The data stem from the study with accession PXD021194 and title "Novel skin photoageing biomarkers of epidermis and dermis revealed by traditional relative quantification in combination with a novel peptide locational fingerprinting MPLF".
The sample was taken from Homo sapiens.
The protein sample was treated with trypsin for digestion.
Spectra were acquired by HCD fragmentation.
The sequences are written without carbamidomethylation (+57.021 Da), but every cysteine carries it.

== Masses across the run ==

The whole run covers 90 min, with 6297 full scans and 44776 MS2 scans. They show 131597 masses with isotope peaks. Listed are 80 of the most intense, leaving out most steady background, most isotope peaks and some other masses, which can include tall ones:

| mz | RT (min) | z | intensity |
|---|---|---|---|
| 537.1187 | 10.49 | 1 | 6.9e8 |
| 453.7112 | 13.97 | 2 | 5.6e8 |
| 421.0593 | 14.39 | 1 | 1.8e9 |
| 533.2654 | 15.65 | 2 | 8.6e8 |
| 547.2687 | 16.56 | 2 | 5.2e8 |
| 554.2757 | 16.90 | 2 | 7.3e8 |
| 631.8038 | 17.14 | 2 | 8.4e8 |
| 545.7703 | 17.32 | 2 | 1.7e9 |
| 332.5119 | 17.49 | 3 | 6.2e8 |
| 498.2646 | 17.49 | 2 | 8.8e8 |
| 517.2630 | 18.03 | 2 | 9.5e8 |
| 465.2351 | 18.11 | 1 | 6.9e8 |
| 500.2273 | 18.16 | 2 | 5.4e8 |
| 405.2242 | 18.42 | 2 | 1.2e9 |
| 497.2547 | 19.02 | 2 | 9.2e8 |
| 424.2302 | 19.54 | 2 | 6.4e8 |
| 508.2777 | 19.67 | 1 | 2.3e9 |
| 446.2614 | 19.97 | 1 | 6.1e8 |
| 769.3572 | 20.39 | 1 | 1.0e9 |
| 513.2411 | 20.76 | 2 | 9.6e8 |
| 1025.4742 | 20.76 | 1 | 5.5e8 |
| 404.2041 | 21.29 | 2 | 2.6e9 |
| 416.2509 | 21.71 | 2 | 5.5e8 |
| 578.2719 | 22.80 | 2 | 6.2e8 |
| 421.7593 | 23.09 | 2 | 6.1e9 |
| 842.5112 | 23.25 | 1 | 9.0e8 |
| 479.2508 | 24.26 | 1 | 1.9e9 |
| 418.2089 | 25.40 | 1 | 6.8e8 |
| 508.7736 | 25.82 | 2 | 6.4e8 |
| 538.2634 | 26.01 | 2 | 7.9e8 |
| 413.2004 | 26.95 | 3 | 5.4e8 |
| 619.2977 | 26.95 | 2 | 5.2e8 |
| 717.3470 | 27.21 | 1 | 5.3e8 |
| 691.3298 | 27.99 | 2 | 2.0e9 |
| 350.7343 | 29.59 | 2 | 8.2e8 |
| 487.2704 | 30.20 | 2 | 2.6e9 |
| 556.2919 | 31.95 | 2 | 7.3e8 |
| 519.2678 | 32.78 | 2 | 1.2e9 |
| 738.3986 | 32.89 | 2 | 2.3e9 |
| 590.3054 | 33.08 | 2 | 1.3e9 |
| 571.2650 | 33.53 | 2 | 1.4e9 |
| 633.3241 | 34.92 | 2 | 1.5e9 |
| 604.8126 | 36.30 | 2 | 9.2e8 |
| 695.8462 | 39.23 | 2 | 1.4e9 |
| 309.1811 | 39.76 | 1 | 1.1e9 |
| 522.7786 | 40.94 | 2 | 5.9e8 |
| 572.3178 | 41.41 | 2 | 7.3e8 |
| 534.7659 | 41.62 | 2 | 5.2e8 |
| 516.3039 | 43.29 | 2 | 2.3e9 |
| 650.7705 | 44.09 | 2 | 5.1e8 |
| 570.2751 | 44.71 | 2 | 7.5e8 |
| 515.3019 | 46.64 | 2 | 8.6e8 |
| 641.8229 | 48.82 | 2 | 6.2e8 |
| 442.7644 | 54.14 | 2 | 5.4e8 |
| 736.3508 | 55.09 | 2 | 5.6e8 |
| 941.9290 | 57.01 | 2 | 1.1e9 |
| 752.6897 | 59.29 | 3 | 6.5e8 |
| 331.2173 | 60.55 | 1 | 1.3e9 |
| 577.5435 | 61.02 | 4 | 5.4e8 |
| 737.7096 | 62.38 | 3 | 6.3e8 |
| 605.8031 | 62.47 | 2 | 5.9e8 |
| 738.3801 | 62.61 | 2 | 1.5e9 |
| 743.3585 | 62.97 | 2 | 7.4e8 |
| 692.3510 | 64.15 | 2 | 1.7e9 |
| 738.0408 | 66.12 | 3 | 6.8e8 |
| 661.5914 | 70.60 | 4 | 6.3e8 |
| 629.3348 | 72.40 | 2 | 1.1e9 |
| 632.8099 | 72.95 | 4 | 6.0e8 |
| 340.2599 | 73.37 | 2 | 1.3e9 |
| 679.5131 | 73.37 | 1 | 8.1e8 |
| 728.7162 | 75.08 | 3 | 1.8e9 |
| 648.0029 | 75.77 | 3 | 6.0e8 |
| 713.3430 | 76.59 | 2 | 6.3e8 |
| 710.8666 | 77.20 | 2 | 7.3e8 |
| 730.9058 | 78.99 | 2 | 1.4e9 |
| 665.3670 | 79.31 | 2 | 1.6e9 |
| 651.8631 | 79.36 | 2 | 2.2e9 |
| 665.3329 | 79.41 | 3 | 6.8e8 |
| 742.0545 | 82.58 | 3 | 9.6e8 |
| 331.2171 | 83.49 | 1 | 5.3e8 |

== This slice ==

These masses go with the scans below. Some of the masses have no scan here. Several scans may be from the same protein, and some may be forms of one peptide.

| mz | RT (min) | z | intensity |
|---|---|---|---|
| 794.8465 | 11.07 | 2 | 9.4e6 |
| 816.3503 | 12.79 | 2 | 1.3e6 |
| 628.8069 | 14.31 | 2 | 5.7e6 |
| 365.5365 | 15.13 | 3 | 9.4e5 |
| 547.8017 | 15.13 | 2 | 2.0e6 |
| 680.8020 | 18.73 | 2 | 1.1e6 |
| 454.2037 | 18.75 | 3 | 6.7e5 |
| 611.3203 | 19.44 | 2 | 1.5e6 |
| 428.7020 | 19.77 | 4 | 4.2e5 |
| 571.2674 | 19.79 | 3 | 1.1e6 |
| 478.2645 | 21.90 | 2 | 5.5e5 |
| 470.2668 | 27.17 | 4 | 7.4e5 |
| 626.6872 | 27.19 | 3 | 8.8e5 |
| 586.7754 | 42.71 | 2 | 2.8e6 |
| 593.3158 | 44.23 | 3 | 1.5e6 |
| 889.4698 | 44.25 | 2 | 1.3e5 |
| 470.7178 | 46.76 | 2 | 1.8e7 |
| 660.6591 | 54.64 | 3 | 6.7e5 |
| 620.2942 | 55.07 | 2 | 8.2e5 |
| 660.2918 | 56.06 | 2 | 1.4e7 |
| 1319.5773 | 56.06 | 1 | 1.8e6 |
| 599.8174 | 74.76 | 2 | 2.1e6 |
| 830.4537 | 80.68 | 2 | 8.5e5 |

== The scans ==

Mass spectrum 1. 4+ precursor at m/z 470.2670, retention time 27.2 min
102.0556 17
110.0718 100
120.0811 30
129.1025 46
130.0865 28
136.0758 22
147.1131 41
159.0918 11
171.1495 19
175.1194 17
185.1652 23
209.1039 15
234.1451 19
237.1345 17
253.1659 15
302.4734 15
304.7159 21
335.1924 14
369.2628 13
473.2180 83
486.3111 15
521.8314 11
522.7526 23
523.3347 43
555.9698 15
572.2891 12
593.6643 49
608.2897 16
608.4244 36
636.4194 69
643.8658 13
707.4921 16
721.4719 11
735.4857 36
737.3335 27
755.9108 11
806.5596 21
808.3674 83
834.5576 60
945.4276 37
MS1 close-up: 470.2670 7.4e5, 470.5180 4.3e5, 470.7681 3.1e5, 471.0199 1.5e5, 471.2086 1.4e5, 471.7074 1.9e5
Assignment: VLRPGLVVVHAEDGTTSK
Estimated confidence: 0.99
Other candidates: none close
Protein: ATP synthase F(1) complex subunit delta, mitochondrial (ATP5F1D, P30049)
What each peak is: 147.1131 y1 +K; 234.1451 y2 +S; 335.1924 y3 +T; 608.2897 y6 +DGT; 737.3335 y7 +E; 808.3674 y8 +A; 945.4276 y9 +H; 473.2180 y9++; 522.7526 y10++ +V; 572.2891 y11++ +V; 555.9698 y16+++; 593.6643 y17+++ +L; 369.2628 b3 +VLR; 523.3347 b5 +PG; 636.4194 b6 +L; 735.4857 b7 +V; 834.5576 b8 +V; 129.1025 y1-H2O; 130.0865 y1-NH3; 253.1659 b5-H2O++; 185.1652 a2; 608.4244 a6; 707.4921 a7; 806.5596 a8; 209.1039 internal HA; 237.1345 internal VH; 102.0556 imm E; 110.0718 imm H

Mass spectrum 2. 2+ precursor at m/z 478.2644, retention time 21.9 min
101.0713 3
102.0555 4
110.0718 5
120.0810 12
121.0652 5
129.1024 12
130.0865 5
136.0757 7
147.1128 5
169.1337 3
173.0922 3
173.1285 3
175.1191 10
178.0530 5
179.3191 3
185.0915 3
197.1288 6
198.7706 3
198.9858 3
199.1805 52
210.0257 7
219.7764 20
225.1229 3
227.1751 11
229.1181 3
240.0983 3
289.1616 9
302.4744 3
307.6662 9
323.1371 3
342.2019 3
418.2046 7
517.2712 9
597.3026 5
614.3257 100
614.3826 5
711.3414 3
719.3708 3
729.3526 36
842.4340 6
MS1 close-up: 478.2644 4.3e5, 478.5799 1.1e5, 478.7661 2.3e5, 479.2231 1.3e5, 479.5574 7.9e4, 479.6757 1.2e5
Assignment: IIDPNDLR
Estimated confidence: 0.99
Other candidates: none close
Protein: BCLAF1 and THRAP3 family member 3 (BCLAF3, A2AJT9)
What each peak is: 175.1191 y1 +R; 517.2712 y4 +NDL; 614.3257 y5 +P; 307.6662 y5++; 729.3526 y6 +D; 842.4340 y7 +I; 227.1751 b2 +II; 342.2019 b3 +D; 597.3026 y5-NH3; 711.3414 y6-H2O; 199.1805 a2; 229.1181 internal ID

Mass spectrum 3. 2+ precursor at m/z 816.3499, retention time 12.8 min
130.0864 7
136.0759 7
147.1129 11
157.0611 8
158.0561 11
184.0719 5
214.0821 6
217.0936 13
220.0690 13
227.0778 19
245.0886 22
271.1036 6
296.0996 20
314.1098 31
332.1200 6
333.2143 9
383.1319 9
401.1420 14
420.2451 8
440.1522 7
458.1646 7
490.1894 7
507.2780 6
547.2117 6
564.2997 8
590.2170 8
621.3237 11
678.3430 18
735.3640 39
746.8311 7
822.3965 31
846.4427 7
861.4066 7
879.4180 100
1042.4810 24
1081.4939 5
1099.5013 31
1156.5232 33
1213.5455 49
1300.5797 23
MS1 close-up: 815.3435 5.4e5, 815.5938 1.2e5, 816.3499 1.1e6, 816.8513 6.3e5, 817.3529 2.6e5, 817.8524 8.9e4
Assignment: (+43.01)-GGSSSGGGYGSGGGGSSSVK
Estimated confidence: 0.80
Other candidates: something else, 0.20
Protein: Keratin, type II cytoskeletal 2 epidermal (KRT2, P35908) (or a close relative), if the peptide is right
What each peak is: 147.1129 y1 +K; 333.2143 y3 +SV; 420.2451 y4 +S; 507.2780 y5 +S; 564.2997 y6 +G; 621.3237 y7 +G; 678.3430 y8 +G; 735.3640 y9 +G; 822.3965 y10 +S; 879.4180 y11 +G; 1042.4810 y12 +Y; 1099.5013 y13 +G; 1156.5232 y14 +G; 1213.5455 y15 +G; 1300.5797 y16 +S; 158.0561 b2 +(+43.01)-GG; 245.0886 b3 +S; 332.1200 b4 +S; 590.2170 b8; 130.0864 y1-NH3; 861.4066 y11-H2O; 1081.4939 y13-H2O; 227.0778 b3-H2O; 314.1098 b4-H2O; 401.1420 b5-H2O; 458.1646 b6-H2O; 217.0936 a3; 136.0759 imm Y

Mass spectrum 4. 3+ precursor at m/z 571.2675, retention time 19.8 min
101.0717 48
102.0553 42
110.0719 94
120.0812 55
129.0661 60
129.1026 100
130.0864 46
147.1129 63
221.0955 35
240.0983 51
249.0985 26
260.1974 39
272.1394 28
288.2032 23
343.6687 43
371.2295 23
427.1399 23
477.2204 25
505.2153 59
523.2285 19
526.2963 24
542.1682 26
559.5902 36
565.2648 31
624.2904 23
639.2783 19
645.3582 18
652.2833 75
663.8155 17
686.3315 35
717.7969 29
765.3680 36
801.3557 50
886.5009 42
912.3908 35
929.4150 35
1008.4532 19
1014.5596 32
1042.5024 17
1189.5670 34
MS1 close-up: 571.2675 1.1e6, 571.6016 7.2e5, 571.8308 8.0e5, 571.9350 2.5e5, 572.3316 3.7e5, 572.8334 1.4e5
Assignment: EQQHFLQDCHELK
Estimated confidence: 0.99
Other candidates: none close
Protein: Spectrin beta chain, non-erythrocytic 2 (SPTBN2, O15020)
What each peak is: 147.1129 y1 +K; 260.1974 y2 +L; 526.2963 y4 +HE; 686.3315 y5 +C; 343.6687 y5++; 801.3557 y6 +D; 929.4150 y7 +Q; 1042.5024 y8 +L; 1189.5670 y9 +F; 663.8155 y10++ +H; 523.2285 b4; 129.1026 y1-H2O; 130.0864 y1-NH3; 371.2295 y3-H2O; 912.3908 y7-NH3; 240.0983 b2-H2O; 505.2153 b4-H2O; 652.2833 b5-H2O; 765.3680 b6-H2O; 1008.4532 b8-H2O; 717.7969 b11-H2O++; 102.0553 a1; 565.2648 precursor-H2O+++; 427.1399 internal CHE; 542.1682 internal DCHE; 101.0717 imm Q; 110.0719 imm H; 120.0812 imm F

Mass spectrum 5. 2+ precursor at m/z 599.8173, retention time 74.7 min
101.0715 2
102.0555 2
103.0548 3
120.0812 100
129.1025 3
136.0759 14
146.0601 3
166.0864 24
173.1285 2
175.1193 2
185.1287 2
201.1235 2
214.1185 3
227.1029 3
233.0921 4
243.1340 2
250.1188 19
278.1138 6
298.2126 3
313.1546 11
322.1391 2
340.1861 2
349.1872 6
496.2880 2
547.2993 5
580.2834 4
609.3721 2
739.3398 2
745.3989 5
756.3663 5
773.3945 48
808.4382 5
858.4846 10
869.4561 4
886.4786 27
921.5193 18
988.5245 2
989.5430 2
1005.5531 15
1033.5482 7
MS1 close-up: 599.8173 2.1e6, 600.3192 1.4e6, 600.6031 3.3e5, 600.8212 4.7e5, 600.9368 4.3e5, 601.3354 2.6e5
Assignment: NYIRPEIFF
Estimated confidence: 0.99
Other candidates: none close
Protein: Interleukin-37 (IL37, Q9NZH6)
What each peak is: 166.0864 y1 +F; 313.1546 y2 +F; 808.4382 y6; 921.5193 y7 +I; 278.1138 b2 +NY; 547.2993 b4 +IR; 773.3945 b6 +PE; 886.4786 b7 +I; 1033.5482 b8 +F; 756.3663 b6-NH3; 869.4561 b7-NH3; 250.1188 a2; 745.3989 a6; 858.4846 a7; 1005.5531 a8; 227.1029 internal PE; 243.1340 internal EI; 340.1861 internal PEI; 496.2880 internal IRPE; 102.0555 imm E; 120.0812 imm F; 136.0759 imm Y

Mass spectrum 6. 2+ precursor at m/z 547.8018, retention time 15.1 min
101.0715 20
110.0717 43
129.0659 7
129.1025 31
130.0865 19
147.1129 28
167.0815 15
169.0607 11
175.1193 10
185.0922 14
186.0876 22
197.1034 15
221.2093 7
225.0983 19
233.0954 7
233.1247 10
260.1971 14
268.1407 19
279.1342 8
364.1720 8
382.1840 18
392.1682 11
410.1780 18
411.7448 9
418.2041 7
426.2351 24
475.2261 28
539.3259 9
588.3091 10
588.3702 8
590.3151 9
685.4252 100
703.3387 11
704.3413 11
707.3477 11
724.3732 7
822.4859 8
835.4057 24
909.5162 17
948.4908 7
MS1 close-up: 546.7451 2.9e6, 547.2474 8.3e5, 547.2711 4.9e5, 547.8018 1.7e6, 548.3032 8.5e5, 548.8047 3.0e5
Assignment: GQSHPSLQLK
Estimated confidence: 0.99
Other candidates: none close
Protein: Interleukin-37 (IL37, Q9NZH6)
What each peak is: 147.1129 y1 +K; 260.1971 y2 +L; 588.3702 y5 +SLQ; 685.4252 y6 +P; 822.4859 y7 +H; 411.7448 y7++; 909.5162 y8 +S; 186.0876 b2 +GQ; 410.1780 b4 +SH; 707.3477 b7 +PSL; 835.4057 b8 +Q; 418.2041 b8++; 948.4908 b9 +L; 129.1025 y1-H2O; 130.0865 y1-NH3; 169.0607 b2-NH3; 392.1682 b4-H2O; 382.1840 a4; 167.0815 internal PS-H2O; 185.0922 internal PS; 197.1034 internal SH-CO; 225.0983 internal SH; 426.2351 internal PSLQ; 101.0715 imm Q; 110.0717 imm H

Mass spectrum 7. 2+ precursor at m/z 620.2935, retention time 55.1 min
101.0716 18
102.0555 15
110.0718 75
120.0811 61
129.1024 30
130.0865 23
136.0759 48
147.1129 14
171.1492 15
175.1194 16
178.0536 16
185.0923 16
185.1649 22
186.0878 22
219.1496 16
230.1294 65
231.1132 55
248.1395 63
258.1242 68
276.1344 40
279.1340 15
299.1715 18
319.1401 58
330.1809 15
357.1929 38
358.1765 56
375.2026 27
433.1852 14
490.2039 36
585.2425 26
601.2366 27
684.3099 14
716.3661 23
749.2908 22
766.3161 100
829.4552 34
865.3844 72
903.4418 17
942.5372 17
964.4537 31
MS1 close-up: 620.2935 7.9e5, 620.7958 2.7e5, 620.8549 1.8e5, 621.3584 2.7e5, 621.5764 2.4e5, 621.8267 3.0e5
Assignment: QFVVFEGNHY
Estimated confidence: 0.99
Other candidates: none close
Protein: Dolichyl-diphosphooligosaccharide--protein glycosyltransferase subunit 1 (RPN1, P04843)
What each peak is: 319.1401 y2 +HY; 433.1852 y3 +N; 490.2039 y4 +G; 766.3161 y6 +FE; 865.3844 y7 +V; 964.4537 y8 +V; 276.1344 b2 +QF; 375.2026 b3 +V; 601.2366 y5-H2O; 749.2908 y6-NH3; 258.1242 b2-H2O; 357.1929 b3-H2O; 358.1765 b3-NH3; 903.4418 b8-H2O; 101.0716 a1; 248.1395 a2; 102.0555 imm E; 110.0718 imm H; 120.0811 imm F; 136.0759 imm Y

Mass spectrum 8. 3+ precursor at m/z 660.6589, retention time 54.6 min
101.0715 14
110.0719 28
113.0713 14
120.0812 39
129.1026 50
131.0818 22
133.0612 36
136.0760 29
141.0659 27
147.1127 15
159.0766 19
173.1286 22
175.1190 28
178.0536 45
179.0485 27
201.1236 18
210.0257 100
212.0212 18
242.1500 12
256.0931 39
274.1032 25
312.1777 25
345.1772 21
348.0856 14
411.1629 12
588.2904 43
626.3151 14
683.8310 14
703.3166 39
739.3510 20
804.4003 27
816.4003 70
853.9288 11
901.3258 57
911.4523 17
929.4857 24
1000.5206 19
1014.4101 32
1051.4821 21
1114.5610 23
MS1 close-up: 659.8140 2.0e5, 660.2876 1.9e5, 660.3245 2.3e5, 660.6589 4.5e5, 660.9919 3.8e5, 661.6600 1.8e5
Assignment: GTDVLQDHNAILDFEHR
Estimated confidence: 0.99
Other candidates: none close
Protein: Retroviral-like aspartic protease 1 (ASPRV1, Q53RT3)
What each peak is: 175.1190 y1 +R; 312.1777 y2 +H; 588.2904 y4 +FE; 703.3166 y5 +D; 816.4003 y6 +L; 929.4857 y7 +I; 1000.5206 y8 +A; 1114.5610 y9 +N; 626.3151 y10++ +H; 683.8310 y11++ +D; 804.4003 y13++ +LQ; 853.9288 y14++ +V; 911.4523 y15++ +D; 159.0766 b2 +GT; 274.1032 b3 +D; 1051.4821 b10; 739.3510 y12-NH3++; 141.0659 b2-H2O; 256.0931 b3-H2O; 131.0818 a2; 242.1500 internal LQ; 101.0715 imm Q; 110.0719 imm H; 120.0812 imm F

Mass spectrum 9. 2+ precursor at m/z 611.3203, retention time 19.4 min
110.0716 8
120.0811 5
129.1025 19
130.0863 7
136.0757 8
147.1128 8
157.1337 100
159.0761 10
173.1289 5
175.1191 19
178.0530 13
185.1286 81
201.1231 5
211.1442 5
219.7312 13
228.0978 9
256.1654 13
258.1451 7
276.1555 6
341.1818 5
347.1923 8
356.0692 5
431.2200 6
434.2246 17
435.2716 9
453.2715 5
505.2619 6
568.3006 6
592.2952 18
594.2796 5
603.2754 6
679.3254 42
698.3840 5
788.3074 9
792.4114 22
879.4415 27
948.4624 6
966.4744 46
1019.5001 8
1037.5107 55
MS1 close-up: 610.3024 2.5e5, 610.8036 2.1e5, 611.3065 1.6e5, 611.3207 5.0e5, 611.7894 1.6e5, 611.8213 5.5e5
Assignment: ALASSLSSASAEK
Estimated confidence: 0.99
Other candidates: none close
Protein: Interleukin-37 (IL37, Q9NZH6)
What each peak is: 147.1128 y1 +K; 276.1555 y2 +E; 347.1923 y3 +A; 434.2246 y4 +S; 505.2619 y5 +A; 592.2952 y6 +S; 679.3254 y7 +S; 792.4114 y8 +L; 879.4415 y9 +S; 966.4744 y10 +S; 1037.5107 y11 +A; 185.1286 b2 +AL; 256.1654 b3 +A; 129.1025 y1-H2O; 130.0863 y1-NH3; 258.1451 y2-H2O; 431.2200 y9-H2O++; 948.4624 y10-H2O; 1019.5001 y11-H2O; 157.1337 a2; 159.0761 internal AS; 173.1289 internal SL-CO; 201.1231 internal SL

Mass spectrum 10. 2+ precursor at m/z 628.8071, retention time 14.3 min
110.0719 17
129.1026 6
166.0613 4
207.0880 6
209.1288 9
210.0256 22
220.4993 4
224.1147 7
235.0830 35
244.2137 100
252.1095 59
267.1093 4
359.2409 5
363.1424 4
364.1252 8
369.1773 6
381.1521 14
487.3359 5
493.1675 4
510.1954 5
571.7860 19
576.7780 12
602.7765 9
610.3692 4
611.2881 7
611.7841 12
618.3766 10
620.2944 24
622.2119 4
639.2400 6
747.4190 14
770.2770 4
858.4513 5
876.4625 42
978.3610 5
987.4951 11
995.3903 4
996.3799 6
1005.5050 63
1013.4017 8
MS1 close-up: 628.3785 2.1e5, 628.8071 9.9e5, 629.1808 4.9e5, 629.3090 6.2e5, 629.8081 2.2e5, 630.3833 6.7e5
Assignment: none found

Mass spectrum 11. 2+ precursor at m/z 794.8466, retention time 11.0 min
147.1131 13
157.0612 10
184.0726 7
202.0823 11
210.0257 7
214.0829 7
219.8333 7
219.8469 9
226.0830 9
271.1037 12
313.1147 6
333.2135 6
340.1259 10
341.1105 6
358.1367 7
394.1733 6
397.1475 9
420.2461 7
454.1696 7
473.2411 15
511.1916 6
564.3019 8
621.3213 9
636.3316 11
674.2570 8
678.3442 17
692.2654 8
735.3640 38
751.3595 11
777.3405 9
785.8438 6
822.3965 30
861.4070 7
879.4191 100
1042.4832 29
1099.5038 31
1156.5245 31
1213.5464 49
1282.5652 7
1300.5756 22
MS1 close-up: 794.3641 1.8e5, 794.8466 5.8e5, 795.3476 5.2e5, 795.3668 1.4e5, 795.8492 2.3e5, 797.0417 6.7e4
Assignment: GGSSSGGGYGSGGGGSSSVK
Estimated confidence: 0.99
Other candidates: none close
Protein: Keratin, type II cytoskeletal 2 epidermal (KRT2, P35908) (or a close relative)
What each peak is: 147.1131 y1 +K; 333.2135 y3 +SV; 420.2461 y4 +S; 564.3019 y6 +GS; 621.3213 y7 +G; 678.3442 y8 +G; 735.3640 y9 +G; 822.3965 y10 +S; 879.4191 y11 +G; 1042.4832 y12 +Y; 1099.5038 y13 +G; 1156.5245 y14 +G; 1213.5464 y15 +G; 1300.5756 y16 +S; 202.0823 b3 +GGS; 861.4070 y11-H2O; 1282.5652 y16-H2O; 184.0726 b3-H2O; 271.1037 b4-H2O; 358.1367 b5-H2O; 692.2654 b9-H2O; 785.8438 precursor-H2O++

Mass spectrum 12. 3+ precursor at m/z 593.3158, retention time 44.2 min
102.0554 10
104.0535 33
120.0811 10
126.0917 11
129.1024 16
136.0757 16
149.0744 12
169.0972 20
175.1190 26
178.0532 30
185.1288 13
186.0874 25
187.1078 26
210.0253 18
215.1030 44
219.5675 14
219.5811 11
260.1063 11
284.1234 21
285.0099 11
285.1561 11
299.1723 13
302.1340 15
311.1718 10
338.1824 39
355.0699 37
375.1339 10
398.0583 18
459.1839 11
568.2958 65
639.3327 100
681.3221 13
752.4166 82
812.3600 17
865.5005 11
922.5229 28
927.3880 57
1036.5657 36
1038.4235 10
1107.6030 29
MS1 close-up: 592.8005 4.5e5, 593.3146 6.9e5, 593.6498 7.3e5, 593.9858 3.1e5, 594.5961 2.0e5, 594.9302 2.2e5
Assignment: VDSANALANGLIAGGHAAR
Estimated confidence: 0.99
Other candidates: none close
Protein: Spectrin beta chain, non-erythrocytic 2 (SPTBN2, O15020)
What each peak is: 175.1190 y1 +R; 568.2958 y6; 639.3327 y7 +A; 752.4166 y8 +I; 865.5005 y9 +L; 922.5229 y10 +G; 1036.5657 y11 +N; 1107.6030 y12 +A; 215.1030 b2 +VD; 302.1340 b3 +S; 284.1234 b3-H2O; 187.1078 a2; 185.1288 internal AL; 186.0874 internal AN; 285.1561 internal NGL; 299.1723 internal NAL

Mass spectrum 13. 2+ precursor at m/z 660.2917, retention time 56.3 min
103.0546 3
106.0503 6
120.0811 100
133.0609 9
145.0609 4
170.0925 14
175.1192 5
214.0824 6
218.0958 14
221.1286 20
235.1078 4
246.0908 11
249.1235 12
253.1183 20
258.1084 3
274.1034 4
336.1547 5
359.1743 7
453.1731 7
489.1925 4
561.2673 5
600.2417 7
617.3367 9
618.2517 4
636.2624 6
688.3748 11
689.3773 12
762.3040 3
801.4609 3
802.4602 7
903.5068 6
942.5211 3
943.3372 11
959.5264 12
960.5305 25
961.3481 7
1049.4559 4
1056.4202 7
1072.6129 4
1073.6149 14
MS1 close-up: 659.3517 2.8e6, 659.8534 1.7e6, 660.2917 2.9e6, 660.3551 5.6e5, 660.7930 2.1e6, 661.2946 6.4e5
Assignment: GSSGEAFGSSVTFS
Estimated confidence: 0.90
Other candidates: none close
Protein: Keratin, type II cytoskeletal 2 epidermal (KRT2, P35908) (or a close relative)
What each peak is: 106.0503 y1 +S; 253.1183 y2 +F; 145.0609 b2 +GS; 489.1925 b6; 636.2624 b7 +F; 235.1078 y2-H2O; 336.1547 y3-H2O; 214.0824 b3-H2O; 618.2517 b7-H2O; 762.3040 b9-H2O; 1049.4559 b12-H2O; 258.1084 internal GEA; 274.1034 internal SGE; 120.0811 imm F

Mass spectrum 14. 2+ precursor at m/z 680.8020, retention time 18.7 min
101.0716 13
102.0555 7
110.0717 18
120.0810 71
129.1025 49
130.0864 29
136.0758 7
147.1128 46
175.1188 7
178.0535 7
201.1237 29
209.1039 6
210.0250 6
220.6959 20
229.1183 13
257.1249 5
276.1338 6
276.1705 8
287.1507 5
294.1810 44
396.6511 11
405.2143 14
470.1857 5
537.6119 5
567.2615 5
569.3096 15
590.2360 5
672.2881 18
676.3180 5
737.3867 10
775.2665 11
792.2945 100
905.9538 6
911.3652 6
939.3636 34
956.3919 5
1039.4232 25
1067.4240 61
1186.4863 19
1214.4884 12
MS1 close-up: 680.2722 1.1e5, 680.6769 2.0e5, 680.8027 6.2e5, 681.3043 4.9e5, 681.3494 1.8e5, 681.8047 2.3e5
Assignment: REGSCSDFQFK
Estimated confidence: 0.99
Other candidates: none close
Protein: Protein POF1B (POF1B, Q8WVV4)
What each peak is: 147.1128 y1 +K; 294.1810 y2 +F; 569.3096 y4 +FQ; 590.2360 b5; 792.2945 b7 +SD; 396.6511 b7++; 939.3636 b8 +F; 470.1857 b8++; 1067.4240 b9 +Q; 1214.4884 b10 +F; 129.1025 y1-H2O; 130.0864 y1-NH3; 276.1705 y2-H2O; 405.2143 y3-NH3; 1186.4863 y10-H2O; 775.2665 b7-NH3; 911.3652 a8; 1039.4232 a9; 672.2881 precursor-NH3++; 276.1338 internal FQ; 101.0716 imm Q; 102.0555 imm E; 120.0810 imm F

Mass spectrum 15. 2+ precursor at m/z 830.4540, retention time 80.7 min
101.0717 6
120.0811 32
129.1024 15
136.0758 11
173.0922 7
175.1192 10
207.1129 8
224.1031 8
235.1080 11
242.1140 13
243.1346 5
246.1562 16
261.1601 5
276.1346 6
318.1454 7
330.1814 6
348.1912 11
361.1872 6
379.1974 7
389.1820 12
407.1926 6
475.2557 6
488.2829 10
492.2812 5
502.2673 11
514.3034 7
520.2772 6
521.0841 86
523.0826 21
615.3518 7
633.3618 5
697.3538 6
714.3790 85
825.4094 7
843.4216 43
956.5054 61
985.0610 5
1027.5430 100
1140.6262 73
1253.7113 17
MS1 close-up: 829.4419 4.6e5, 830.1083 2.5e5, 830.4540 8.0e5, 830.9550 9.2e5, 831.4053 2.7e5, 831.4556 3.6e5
Assignment: ATSFLLALEPELEAR
Estimated confidence: 0.99
Other candidates: none close
Protein: Dolichyl-diphosphooligosaccharide--protein glycosyltransferase subunit 1 (RPN1, P04843)
What each peak is: 175.1192 y1 +R; 246.1562 y2 +A; 488.2829 y4 +LE; 714.3790 y6 +PE; 843.4216 y7 +E; 956.5054 y8 +L; 1027.5430 y9 +A; 1140.6262 y10 +L; 1253.7113 y11 +L; 173.0922 b2 +AT; 407.1926 b4 +SF; 520.2772 b5 +L; 633.3618 b6 +L; 697.3538 y6-NH3; 825.4094 y7-H2O; 242.1140 b3-H2O; 389.1820 b4-H2O; 502.2673 b5-H2O; 615.3518 b6-H2O; 379.1974 a4; 492.2812 a5; 207.1129 internal SF-CO; 235.1080 internal SF; 243.1346 internal LE; 261.1601 internal FL; 330.1814 internal SFL-H2O; 348.1912 internal SFL; 120.0811 imm F

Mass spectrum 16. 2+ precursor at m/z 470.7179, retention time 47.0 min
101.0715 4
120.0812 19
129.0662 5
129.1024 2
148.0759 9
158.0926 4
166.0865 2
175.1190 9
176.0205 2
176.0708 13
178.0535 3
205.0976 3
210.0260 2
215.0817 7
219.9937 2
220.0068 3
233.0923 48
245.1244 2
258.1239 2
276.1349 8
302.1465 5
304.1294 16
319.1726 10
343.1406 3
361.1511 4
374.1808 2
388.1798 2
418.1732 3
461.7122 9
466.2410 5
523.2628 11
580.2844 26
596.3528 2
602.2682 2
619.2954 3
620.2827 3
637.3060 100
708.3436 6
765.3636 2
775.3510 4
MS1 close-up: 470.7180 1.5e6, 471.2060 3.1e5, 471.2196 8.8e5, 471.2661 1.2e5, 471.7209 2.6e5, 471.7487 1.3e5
Assignment: K(+27.99)M(+15.99)NGYQR
Estimated confidence: 0.80
Other candidates: something else, 0.20
Protein: Coiled-coil domain-containing protein 146 (CCDC146, Q8IYE0), if the peptide is right
What each peak is: 175.1190 y1 +R; 466.2410 y3 +YQ; 523.2628 y4 +G; 637.3060 y5 +N; 304.1294 b2 +K(+27.99)M(+15.99); 418.1732 b3 +N; 158.0926 y1-NH3; 620.2827 y5-NH3; 129.1024 a1; 276.1349 a2; 461.7122 precursor-H2O++; 101.0715 imm Q

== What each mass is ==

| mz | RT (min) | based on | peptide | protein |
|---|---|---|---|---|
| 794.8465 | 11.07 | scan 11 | GGSSSGGGYGSGGGGSSSVK | KRT2 (or a close relative) |
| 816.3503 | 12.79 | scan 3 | (+43.01)-GGSSSGGGYGSGGGGSSSVK (uncertain) | KRT2 (or a close relative), if the peptide is right |
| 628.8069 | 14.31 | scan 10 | unassigned | - |
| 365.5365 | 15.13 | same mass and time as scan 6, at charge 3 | GQSHPSLQLK | IL37 |
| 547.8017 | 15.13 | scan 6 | GQSHPSLQLK | IL37 |
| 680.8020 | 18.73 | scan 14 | REGSCSDFQFK | POF1B |
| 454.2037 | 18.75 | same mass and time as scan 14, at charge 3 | REGSCSDFQFK | POF1B |
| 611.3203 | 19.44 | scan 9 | ALASSLSSASAEK | IL37 |
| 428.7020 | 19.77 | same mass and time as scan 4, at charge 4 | EQQHFLQDCHELK | SPTBN2 |
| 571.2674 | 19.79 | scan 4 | EQQHFLQDCHELK | SPTBN2 |
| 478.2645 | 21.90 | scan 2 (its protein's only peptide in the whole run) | IIDPNDLR | BCLAF3 (rests on one peptide) |
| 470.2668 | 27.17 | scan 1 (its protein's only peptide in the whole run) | VLRPGLVVVHAEDGTTSK | ATP5F1D (rests on one peptide) |
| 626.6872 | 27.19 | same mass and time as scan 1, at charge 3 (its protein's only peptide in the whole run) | VLRPGLVVVHAEDGTTSK | ATP5F1D (rests on one peptide) |
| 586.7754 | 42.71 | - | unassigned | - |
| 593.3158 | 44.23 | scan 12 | VDSANALANGLIAGGHAAR | SPTBN2 |
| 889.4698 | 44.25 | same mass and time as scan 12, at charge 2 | VDSANALANGLIAGGHAAR | SPTBN2 |
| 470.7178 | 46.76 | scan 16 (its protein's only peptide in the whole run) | K(+27.99)M(+15.99)NGYQR (uncertain) | CCDC146, if the peptide is right (rests on one peptide) |
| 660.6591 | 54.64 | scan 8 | GTDVLQDHNAILDFEHR | ASPRV1 |
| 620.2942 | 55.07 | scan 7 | QFVVFEGNHY | RPN1 |
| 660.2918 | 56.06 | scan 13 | GSSGEAFGSSVTFS | KRT2 (or a close relative) |
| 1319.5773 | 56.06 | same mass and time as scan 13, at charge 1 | GSSGEAFGSSVTFS | KRT2 (or a close relative) |
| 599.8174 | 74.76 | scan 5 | NYIRPEIFF | IL37 |
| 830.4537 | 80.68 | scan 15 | ATSFLLALEPELEAR | RPN1 |

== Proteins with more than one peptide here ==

- Scans 4 and 12: 2 peptides of Spectrin beta chain, non-erythrocytic 2 (SPTBN2, O15020). These scans cover residues 1279-1291 and 1751-1769 of its 2390 residues.
- Scans 5, 6 and 9: 3 peptides of Interleukin-37 (IL37, Q9NZH6). These scans cover residues 84-105 and 127-136 of its 218 residues.
- Scans 7 and 15: 2 peptides of Dolichyl-diphosphooligosaccharide--protein glycosyltransferase subunit 1 (RPN1, P04843). These scans cover residues 66-80 and 152-161 of its 607 residues.
- Scans 11 and 13: 2 peptides of Keratin, type II cytoskeletal 2 epidermal (KRT2, P35908). These scans cover residues 604-637 of its 639 residues. Scan 3 may belong here too.